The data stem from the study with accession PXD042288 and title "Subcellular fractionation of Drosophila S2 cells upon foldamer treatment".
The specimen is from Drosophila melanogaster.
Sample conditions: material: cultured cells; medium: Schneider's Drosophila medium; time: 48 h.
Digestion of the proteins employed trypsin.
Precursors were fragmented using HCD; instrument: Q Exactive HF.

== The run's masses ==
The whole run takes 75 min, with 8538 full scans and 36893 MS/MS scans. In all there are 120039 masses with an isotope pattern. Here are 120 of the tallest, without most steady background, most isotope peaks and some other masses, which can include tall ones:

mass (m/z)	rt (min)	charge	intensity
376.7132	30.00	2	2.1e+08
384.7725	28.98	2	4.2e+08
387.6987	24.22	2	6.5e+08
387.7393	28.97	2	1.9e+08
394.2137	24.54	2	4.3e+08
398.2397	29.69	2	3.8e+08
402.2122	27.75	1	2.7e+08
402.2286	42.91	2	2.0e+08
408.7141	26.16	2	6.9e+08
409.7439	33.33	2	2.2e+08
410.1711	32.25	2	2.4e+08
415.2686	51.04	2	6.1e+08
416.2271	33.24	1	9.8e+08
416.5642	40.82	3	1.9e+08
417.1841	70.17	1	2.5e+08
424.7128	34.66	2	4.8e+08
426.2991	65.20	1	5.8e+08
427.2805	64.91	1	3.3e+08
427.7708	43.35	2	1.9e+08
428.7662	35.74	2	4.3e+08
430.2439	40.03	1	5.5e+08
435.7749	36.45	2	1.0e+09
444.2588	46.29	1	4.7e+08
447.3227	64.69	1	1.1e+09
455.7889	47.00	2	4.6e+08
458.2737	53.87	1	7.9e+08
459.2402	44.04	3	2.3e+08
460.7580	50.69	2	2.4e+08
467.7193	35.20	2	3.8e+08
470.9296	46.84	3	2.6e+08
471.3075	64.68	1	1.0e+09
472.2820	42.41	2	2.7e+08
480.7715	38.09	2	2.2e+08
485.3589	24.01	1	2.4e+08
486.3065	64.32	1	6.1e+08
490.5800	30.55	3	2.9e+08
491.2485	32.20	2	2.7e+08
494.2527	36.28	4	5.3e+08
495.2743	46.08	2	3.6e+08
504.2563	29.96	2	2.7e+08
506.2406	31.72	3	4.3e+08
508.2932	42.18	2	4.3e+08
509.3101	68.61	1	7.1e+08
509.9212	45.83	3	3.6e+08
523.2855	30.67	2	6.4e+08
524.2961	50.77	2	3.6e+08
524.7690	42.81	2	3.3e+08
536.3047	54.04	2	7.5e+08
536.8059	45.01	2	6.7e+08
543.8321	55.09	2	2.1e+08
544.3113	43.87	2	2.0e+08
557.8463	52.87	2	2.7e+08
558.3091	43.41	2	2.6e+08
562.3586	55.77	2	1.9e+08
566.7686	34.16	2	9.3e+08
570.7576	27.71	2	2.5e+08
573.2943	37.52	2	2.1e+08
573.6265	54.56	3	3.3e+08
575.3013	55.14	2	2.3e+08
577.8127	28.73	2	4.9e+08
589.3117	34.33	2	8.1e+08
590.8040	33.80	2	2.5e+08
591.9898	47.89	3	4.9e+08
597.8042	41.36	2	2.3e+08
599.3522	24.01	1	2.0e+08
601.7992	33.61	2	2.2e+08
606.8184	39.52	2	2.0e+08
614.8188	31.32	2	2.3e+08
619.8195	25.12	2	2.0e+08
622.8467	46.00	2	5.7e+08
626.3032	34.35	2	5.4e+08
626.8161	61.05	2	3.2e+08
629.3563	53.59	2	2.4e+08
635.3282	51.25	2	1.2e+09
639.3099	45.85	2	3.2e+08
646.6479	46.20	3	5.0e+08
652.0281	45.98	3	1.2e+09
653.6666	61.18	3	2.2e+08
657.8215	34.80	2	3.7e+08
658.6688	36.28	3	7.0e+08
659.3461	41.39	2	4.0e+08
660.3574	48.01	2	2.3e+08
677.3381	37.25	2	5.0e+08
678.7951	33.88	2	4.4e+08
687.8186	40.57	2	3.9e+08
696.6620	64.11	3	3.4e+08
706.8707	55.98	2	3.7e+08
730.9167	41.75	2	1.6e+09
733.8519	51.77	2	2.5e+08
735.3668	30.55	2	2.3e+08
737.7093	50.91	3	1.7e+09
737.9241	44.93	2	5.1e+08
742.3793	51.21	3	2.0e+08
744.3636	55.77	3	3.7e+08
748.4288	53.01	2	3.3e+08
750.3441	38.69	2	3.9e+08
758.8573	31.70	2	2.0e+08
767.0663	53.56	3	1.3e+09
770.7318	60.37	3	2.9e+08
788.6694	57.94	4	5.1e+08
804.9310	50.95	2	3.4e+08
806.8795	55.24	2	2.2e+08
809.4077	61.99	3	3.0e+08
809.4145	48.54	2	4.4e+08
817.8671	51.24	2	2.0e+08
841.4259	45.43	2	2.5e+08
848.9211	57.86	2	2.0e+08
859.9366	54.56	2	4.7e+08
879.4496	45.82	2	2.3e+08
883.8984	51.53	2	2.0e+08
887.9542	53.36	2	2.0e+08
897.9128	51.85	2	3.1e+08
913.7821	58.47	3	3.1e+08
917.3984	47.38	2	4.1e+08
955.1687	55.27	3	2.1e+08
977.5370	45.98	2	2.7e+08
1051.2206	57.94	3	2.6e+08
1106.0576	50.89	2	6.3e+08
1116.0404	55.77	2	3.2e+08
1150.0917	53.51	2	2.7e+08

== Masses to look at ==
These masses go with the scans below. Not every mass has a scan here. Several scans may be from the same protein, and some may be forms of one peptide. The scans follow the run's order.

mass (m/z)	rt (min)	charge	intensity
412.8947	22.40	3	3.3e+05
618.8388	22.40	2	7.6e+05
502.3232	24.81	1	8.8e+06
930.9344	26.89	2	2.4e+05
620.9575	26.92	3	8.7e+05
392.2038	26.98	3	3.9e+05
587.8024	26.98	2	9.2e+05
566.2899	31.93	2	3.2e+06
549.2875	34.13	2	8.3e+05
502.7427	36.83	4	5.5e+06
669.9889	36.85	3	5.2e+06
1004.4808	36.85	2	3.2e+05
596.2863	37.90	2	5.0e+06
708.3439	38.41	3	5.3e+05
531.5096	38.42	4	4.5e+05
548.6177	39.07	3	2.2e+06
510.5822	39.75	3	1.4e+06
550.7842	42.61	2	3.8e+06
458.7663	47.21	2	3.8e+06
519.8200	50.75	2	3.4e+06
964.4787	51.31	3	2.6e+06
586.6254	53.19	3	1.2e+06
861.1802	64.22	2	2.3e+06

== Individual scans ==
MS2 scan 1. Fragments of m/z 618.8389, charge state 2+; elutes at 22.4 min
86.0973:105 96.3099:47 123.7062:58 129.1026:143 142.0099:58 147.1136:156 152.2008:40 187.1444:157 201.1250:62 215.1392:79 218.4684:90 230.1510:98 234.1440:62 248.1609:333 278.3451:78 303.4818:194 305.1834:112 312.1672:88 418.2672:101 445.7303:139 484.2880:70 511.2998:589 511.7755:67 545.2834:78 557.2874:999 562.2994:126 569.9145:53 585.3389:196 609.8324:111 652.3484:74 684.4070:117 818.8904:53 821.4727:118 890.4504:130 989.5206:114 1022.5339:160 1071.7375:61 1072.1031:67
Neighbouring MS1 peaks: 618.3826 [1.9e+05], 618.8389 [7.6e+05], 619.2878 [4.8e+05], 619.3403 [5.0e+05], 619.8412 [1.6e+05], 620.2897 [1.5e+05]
Fragment annotation:
- 147.11: y1
- 248.16: y2
- 484.29: y4
- 585.34: y5
- 684.41: y6
- 821.47: y7
- 1022.53: y9
- 511.78: y9++
- 562.30: y10++
- 215.14: b2
- 652.35: b6
- 890.45: b8
- 445.73: b8++
- 989.52: b9
- 129.10: y1-H2O
- 230.15: y2-H2O
- 187.14: a2
- 609.83: precursor-H2O++
- 201.13: internal VT
- 86.10: immonium L/I
Peptide call: LTSNHVTHVTK
Probability: 99%
Source protein: Adipocyte plasma membrane-associated protein Hemomucin (Hmu, Q9VB46)

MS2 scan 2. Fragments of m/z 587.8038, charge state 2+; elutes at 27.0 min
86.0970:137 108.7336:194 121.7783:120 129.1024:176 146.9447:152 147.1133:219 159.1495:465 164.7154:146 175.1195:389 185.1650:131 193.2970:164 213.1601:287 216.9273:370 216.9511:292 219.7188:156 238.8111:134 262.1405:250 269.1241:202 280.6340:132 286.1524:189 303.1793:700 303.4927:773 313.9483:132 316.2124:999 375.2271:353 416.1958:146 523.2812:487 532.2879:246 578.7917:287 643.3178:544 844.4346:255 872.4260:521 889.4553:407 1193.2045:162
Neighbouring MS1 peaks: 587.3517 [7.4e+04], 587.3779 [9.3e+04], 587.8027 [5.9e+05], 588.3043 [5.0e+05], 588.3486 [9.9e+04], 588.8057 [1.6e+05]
Fragment annotation:
- 175.12: y1
- 303.18: y2
- 643.32: y5
- 889.46: y7
- 523.28: y8++
- 286.15: b2
- 532.29: b4
- 872.43: b7
- 269.12: b2-NH3
- 416.20: b3-NH3
- 844.43: a7
- 578.79: precursor-H2O++
Peptide call: ERFVPNEQR
Probability: 99%
Source protein: Large ribosomal subunit protein eL6 (RpL6, Q9V9W3)

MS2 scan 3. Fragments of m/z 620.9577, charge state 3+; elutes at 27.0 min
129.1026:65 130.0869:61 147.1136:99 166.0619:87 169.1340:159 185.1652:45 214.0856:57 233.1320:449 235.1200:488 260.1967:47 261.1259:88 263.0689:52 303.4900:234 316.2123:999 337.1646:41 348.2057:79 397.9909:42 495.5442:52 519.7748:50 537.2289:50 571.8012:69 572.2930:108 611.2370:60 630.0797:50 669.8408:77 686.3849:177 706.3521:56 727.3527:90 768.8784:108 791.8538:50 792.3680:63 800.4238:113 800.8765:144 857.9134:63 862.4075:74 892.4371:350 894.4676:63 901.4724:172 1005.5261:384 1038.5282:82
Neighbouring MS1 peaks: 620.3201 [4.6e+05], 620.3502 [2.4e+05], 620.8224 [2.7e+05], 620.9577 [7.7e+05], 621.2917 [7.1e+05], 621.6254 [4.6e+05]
Fragment annotation:
- 147.11: y1
- 260.20: y2
- 686.38: y6
- 800.42: y7
- 901.47: y8
- 1038.53: y9
- 519.77: y9++
- 669.84: y12++
- 727.35: y13++
- 800.88: y14++
- 261.13: b2
- 129.10: y1-H2O
- 130.09: y1-NH3
- 792.37: y14-NH3++
- 233.13: a2
Peptide call: M[Oxidation]IM[Oxidation]DTQAHTNPNNTIK
Probability: 99%
Source protein: Phosphoribosylformylglycinamidine synthase (Pfas, P35421)

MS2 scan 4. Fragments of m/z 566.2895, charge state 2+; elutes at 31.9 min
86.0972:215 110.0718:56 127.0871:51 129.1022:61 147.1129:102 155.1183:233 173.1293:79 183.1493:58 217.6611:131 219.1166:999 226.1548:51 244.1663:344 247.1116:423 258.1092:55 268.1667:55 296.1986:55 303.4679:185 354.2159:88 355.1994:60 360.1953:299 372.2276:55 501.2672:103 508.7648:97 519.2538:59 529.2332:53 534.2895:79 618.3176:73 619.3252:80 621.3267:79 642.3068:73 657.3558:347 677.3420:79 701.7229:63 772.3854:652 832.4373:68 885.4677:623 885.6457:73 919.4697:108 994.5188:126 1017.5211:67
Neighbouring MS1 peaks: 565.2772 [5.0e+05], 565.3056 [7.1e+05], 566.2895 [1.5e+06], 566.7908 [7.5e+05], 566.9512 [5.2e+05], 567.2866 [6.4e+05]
Fragment annotation:
- 147.11: y1
- 244.17: y2
- 372.23: y3
- 501.27: y4
- 657.36: y6
- 772.39: y7
- 885.47: y8
- 247.11: b2
- 360.20: b3
- 129.10: y1-H2O
- 226.15: y2-H2O
- 354.22: y3-H2O
- 355.20: y3-NH3
- 296.20: b3-CH4SO
- 219.12: a2
- 534.29: precursor-CH4SO++
- 258.11: internal EQ
- 86.10: immonium L/I
Peptide call: M[Oxidation]VIDGVEQPK
Probability: 99%
Source protein: Phosphoribosylformylglycinamidine synthase (Pfas, P35421)

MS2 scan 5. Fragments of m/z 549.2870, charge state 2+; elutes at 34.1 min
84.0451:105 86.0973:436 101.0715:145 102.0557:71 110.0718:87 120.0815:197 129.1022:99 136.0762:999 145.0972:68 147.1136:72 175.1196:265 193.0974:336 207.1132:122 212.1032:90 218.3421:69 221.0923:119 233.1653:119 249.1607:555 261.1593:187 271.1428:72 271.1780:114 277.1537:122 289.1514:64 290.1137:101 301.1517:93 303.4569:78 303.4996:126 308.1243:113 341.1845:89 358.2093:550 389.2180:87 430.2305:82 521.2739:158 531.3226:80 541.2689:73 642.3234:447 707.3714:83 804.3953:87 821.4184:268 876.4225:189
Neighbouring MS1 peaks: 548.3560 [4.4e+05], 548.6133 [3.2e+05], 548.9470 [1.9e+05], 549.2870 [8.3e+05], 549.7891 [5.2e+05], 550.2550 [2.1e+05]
Fragment annotation:
- 147.11: y1
- 261.16: y2
- 358.21: y3
- 521.27: y4
- 707.37: y6
- 821.42: y7
- 277.15: b2
- 129.10: y1-H2O
- 341.18: y3-NH3
- 804.40: y7-NH3
- 249.16: a2
- 212.10: internal PN
- 301.15: internal NSV
- 86.10: immonium L/I
- 136.08: immonium Y
Peptide call: YLNSVYPNK
Probability: 99%
Source protein: Adipocyte plasma membrane-associated protein Hemomucin (Hmu, Q9VB46)

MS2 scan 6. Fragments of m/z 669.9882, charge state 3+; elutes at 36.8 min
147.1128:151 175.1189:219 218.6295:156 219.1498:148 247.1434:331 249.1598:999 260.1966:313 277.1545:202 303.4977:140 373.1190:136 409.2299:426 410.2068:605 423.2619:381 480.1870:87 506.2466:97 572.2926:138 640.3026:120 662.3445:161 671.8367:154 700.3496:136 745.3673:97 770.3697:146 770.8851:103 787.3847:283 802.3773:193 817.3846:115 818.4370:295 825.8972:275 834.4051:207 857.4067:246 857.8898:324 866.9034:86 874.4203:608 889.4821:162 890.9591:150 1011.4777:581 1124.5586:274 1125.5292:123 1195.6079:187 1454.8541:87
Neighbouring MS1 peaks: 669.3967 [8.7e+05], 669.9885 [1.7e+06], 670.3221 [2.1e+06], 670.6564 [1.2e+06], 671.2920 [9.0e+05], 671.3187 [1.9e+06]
Fragment annotation:
- 175.12: y1
- 409.23: y3
- 572.29: y4
- 700.35: y5
- 787.38: y6
- 874.42: y7
- 1011.48: y8
- 506.25: y8++
- 1124.56: y9
- 1195.61: y10
- 671.84: y11++
- 802.38: y13++
- 277.15: b2
- 857.89: y14-NH3++
- 249.16: a2
Peptide call: YLQNM[Oxidation]FALHSSQYPHR
Probability: 99%
Source protein: Large ribosomal subunit protein eL6 (RpL6, Q9V9W3)

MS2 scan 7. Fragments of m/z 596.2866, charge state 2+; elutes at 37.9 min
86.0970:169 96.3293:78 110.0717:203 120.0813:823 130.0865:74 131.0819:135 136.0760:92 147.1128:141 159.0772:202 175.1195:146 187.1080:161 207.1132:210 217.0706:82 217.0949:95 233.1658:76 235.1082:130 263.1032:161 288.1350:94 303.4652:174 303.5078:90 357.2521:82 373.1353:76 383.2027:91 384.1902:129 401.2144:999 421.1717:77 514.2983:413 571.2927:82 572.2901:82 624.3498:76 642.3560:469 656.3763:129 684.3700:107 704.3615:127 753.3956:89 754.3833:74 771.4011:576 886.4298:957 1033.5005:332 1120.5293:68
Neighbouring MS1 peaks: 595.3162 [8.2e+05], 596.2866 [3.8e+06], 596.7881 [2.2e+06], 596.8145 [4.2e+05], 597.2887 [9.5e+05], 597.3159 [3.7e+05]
Fragment annotation:
- 175.12: y1
- 401.21: y3
- 514.30: y4
- 642.36: y5
- 771.40: y6
- 886.43: y7
- 1033.50: y8
- 1120.53: y9
- 159.08: b2
- 421.17: b4
- 383.20: y3-H2O
- 384.19: y3-NH3
- 624.35: y5-H2O
- 753.40: y6-H2O
- 754.38: y6-NH3
- 288.14: b3-H2O
- 131.08: a2
- 207.11: internal SF-CO
- 235.11: internal SF
- 263.10: internal FD
- 373.14: internal DEQ
- 86.10: immonium L/I
- 120.08: immonium F
Peptide call: ASFDEQLPER
Probability: 99%
Source protein: Phosphoribosylformylglycinamidine synthase (Pfas, P35421)

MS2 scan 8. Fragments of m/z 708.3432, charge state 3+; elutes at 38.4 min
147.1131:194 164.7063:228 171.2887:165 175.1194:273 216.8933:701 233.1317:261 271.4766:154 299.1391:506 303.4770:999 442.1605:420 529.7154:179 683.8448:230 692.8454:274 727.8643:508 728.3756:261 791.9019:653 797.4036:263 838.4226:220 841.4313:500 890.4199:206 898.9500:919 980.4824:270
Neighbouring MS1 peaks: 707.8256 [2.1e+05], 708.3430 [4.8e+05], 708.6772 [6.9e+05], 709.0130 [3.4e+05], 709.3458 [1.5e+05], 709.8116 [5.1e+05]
Fragment annotation:
- 175.12: y1
- 791.90: y14++
- 841.43: y15++
- 898.95: y16++
- 980.48: y17++
- 442.16: b3
- 683.84: y12-NH3++
- 299.14: a2
Peptide call: YYDVQAHSAAEEESVLRR
Probability: 90%
Source protein: Phosphoribosylformylglycinamidine synthase (Pfas, P35421)

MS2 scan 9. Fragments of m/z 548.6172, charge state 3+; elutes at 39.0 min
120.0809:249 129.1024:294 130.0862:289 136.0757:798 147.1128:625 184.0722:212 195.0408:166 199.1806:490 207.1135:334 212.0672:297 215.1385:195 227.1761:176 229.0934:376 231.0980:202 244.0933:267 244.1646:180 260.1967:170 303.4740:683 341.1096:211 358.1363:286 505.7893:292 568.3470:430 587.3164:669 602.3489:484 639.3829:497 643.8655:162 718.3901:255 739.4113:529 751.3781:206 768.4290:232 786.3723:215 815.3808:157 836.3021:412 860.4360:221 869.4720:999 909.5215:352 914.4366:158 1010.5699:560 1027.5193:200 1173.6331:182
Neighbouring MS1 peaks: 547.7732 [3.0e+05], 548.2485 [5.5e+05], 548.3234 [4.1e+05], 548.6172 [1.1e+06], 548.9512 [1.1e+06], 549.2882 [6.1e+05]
Fragment annotation:
- 147.11: y1
- 260.20: y2
- 602.35: y6
- 739.41: y7
- 909.52: y9
- 1010.57: y10
- 505.79: y10++
- 1173.63: y11
- 587.32: y11++
- 643.87: y12++
- 229.09: b2
- 358.14: b3
- 129.10: y1-H2O
- 130.09: y1-NH3
- 212.07: b2-NH3
- 341.11: b3-NH3
- 244.09: internal NE
- 136.08: immonium Y
Peptide call: NNEIYTGIHGGEVIK
Probability: 99%
Source protein: Adipocyte plasma membrane-associated protein Hemomucin (Hmu, Q9VB46)

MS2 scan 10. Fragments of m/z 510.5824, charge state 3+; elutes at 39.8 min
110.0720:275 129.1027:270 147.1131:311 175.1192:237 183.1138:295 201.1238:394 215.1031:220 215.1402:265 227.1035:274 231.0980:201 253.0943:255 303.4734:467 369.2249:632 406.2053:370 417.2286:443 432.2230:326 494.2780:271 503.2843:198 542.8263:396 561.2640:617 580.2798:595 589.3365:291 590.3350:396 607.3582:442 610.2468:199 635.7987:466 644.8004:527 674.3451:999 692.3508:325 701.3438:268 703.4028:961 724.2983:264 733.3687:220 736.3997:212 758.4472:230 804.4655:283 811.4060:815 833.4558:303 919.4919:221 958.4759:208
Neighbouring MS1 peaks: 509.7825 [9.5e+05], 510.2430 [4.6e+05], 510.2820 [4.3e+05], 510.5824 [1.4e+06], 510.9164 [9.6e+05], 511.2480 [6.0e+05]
Fragment annotation:
- 175.12: y1
- 432.22: y4
- 561.26: y5
- 674.35: y6
- 811.41: y7
- 406.21: y7++
- 958.48: y8
- 580.28: y10++
- 644.80: y11++
- 701.34: y12++
- 635.80: y11-H2O++
- 110.07: immonium H
Peptide call: GALESNFHLEGAER
Probability: 99%
Source protein: Adipocyte plasma membrane-associated protein Hemomucin (Hmu, Q9VB46)

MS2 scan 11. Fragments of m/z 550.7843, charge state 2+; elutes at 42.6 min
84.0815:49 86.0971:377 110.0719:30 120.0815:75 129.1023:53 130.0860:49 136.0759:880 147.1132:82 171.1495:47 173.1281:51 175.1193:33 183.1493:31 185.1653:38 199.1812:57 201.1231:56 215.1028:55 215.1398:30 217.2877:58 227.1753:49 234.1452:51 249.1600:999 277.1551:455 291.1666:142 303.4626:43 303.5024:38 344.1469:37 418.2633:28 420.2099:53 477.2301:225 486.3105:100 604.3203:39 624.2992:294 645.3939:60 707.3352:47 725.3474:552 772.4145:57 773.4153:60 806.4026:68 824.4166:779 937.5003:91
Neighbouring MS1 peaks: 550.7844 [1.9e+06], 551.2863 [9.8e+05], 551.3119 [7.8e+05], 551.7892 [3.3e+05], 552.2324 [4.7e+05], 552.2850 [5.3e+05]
Fragment annotation:
- 147.11: y1
- 234.15: y2
- 291.17: y3
- 420.21: y4
- 477.23: y5
- 624.30: y6
- 725.35: y7
- 824.42: y8
- 937.50: y9
- 277.16: b2
- 129.10: y1-H2O
- 130.09: y1-NH3
- 707.34: y7-H2O
- 806.40: y8-H2O
- 249.16: a2
- 173.13: internal VT-CO
- 201.12: internal VT
- 84.08: immonium K-NH3
- 86.10: immonium L/I
- 120.08: immonium F
- 136.08: immonium Y
Peptide call: YLVTFGEGSK
Probability: 99%
Source protein: Phosphoribosylformylglycinamidine synthase (Pfas, P35421)

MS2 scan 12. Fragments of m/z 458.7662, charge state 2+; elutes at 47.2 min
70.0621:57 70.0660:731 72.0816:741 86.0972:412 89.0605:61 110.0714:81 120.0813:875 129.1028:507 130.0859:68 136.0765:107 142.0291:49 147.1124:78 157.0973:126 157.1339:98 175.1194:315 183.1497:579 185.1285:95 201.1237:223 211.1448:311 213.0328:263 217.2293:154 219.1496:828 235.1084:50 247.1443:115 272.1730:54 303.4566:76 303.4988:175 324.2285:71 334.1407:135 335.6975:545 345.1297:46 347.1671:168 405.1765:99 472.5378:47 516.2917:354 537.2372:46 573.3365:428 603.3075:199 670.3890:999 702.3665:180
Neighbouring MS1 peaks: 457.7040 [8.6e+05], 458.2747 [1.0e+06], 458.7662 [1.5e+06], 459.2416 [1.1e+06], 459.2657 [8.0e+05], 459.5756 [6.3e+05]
Fragment annotation:
- 175.12: y1
- 347.17: y3
- 573.34: y5
- 670.39: y6
- 335.70: y6++
- 247.14: b2
- 219.15: a2
- 183.15: internal PL-CO
- 211.14: internal PL
- 324.23: internal PLL
- 70.07: immonium P
- 72.08: immonium V
- 86.10: immonium L/I
- 120.08: immonium F
Peptide call: FVPLLGDR
Probability: 85%
Source protein: Phosphoribosylformylglycinamidine synthase (Pfas, P35421)

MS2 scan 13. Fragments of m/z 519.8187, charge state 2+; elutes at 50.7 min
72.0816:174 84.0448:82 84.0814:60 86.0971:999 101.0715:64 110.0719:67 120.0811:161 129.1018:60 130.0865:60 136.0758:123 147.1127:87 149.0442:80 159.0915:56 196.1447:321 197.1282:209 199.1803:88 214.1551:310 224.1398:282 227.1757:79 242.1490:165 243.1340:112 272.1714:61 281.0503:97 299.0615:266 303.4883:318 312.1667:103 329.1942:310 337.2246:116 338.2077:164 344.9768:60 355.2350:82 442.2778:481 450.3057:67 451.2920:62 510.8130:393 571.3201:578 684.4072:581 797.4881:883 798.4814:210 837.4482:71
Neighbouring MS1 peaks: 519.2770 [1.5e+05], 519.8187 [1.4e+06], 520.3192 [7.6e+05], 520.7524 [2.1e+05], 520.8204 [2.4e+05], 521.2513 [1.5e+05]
Fragment annotation:
- 272.17: y2
- 329.19: y3
- 442.28: y4
- 571.32: y5
- 684.41: y6
- 797.49: y7
- 242.15: b2
- 355.24: b3
- 312.17: y3-NH3
- 224.14: b2-H2O
- 337.22: b3-H2O
- 338.21: b3-NH3
- 450.31: b4-H2O
- 451.29: b4-NH3
- 101.07: a1
- 214.16: a2
- 510.81: precursor-H2O++
- 199.18: internal LL-CO
- 227.18: internal LL
- 243.13: internal LE
- 84.04: immonium E-H2O
- 86.10: immonium L/I
Peptide call: QLLLEIGPR
Probability: 99%
Source protein: Phosphoribosylformylglycinamidine synthase (Pfas, P35421)

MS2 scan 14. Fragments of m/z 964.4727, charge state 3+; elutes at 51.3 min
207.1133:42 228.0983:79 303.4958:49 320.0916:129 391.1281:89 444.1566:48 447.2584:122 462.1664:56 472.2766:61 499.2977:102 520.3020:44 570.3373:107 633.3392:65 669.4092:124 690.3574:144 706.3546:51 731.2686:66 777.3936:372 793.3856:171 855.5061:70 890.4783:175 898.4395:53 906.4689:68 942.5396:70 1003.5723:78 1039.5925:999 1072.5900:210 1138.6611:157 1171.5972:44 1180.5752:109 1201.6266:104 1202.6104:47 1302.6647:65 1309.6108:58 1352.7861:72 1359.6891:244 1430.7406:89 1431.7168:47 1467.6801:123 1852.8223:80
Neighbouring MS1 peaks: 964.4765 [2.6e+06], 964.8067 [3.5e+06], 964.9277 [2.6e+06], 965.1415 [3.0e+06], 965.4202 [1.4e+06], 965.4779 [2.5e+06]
Fragment annotation:
- 499.30: y5
- 570.34: y6
- 669.41: y7
- 855.51: y9
- 942.54: y10
- 1039.59: y11
- 520.30: y11++
- 1138.66: y12
- 1352.79: y14
- 1852.82: b17
- 1309.61: b26++
- 207.11: a2
Peptide call: FSDNSSAM[Oxidation]VGFDHQTIVPSSVVAPGAVR
Probability: 90%
Source protein: Phosphoribosylformylglycinamidine synthase (Pfas, P35421)

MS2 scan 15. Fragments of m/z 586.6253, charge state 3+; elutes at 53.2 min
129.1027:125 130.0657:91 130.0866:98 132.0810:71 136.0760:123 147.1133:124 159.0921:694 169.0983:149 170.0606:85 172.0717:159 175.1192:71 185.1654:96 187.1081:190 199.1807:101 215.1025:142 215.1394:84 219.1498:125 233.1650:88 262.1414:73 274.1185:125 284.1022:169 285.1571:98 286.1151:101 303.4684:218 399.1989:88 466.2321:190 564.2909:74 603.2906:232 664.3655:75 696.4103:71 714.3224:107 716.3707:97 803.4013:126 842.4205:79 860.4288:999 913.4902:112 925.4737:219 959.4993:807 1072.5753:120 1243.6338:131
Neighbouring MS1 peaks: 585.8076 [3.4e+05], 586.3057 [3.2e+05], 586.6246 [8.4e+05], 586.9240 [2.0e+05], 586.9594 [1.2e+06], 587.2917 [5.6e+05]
Fragment annotation:
- 147.11: y1
- 262.14: y2
- 466.23: y4
- 603.29: y5
- 716.37: y6
- 803.40: y7
- 860.43: y8
- 959.50: y9
- 1072.58: y10
- 1243.63: y12
- 215.10: b2
- 129.10: y1-H2O
- 130.09: y1-NH3
- 842.42: y8-H2O
- 187.11: a2
- 172.07: internal NG
- 285.16: internal GNI
- 286.12: internal NGN
- 399.20: internal NGNI
- 159.09: immonium W
Peptide call: VDWNGNIVGSLHGFDK
Probability: 99%
Source protein: Adipocyte plasma membrane-associated protein Hemomucin (Hmu, Q9VB46)

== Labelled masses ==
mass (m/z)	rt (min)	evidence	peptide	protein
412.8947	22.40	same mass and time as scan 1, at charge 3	LTSNHVTHVTK	Hmu
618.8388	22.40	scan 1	LTSNHVTHVTK	Hmu
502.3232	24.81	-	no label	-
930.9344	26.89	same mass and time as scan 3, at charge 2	M[Oxidation]IM[Oxidation]DTQAHTNPNNTIK	Pfas
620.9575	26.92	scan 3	M[Oxidation]IM[Oxidation]DTQAHTNPNNTIK	Pfas
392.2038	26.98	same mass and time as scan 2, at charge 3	ERFVPNEQR	RpL6
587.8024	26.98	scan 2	ERFVPNEQR	RpL6
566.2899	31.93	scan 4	M[Oxidation]VIDGVEQPK	Pfas
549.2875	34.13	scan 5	YLNSVYPNK	Hmu
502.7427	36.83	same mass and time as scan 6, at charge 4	YLQNM[Oxidation]FALHSSQYPHR	RpL6
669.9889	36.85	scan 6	YLQNM[Oxidation]FALHSSQYPHR	RpL6
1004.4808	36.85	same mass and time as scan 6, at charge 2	YLQNM[Oxidation]FALHSSQYPHR	RpL6
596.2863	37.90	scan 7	ASFDEQLPER	Pfas
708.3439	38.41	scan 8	YYDVQAHSAAEEESVLRR	Pfas
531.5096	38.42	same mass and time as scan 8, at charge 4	YYDVQAHSAAEEESVLRR	Pfas
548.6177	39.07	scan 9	NNEIYTGIHGGEVIK	Hmu
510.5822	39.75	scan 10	GALESNFHLEGAER	Hmu
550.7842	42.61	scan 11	YLVTFGEGSK	Pfas
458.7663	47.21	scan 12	FVPLLGDR	Pfas
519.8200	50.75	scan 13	QLLLEIGPR	Pfas
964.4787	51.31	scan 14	FSDNSSAM[Oxidation]VGFDHQTIVPSSVVAPGAVR	Pfas
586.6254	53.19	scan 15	VDWNGNIVGSLHGFDK	Hmu
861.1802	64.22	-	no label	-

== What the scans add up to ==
- Scans 1, 5, 9, 10 and 15: 5 peptides of Adipocyte plasma membrane-associated protein Hemomucin (Hmu, Q9VB46). These scans cover residues 48-61, 77-102, 327-335 and 363-378 of its 579 residues.
- Scans 2 and 6: 2 peptides of Large ribosomal subunit protein eL6 (RpL6, Q9V9W3). These scans cover residues 209-217 and 244-259 of its 262 residues.
- Scans 3, 4, 7, 8, 11, 12, 13 and 14: 8 peptides of Phosphoribosylformylglycinamidine synthase (Pfas, P35421). These scans cover residues 6-23, 85-93, 125-134, 141-148, 162-171, 244-253 and 258-301 of its 1354 residues.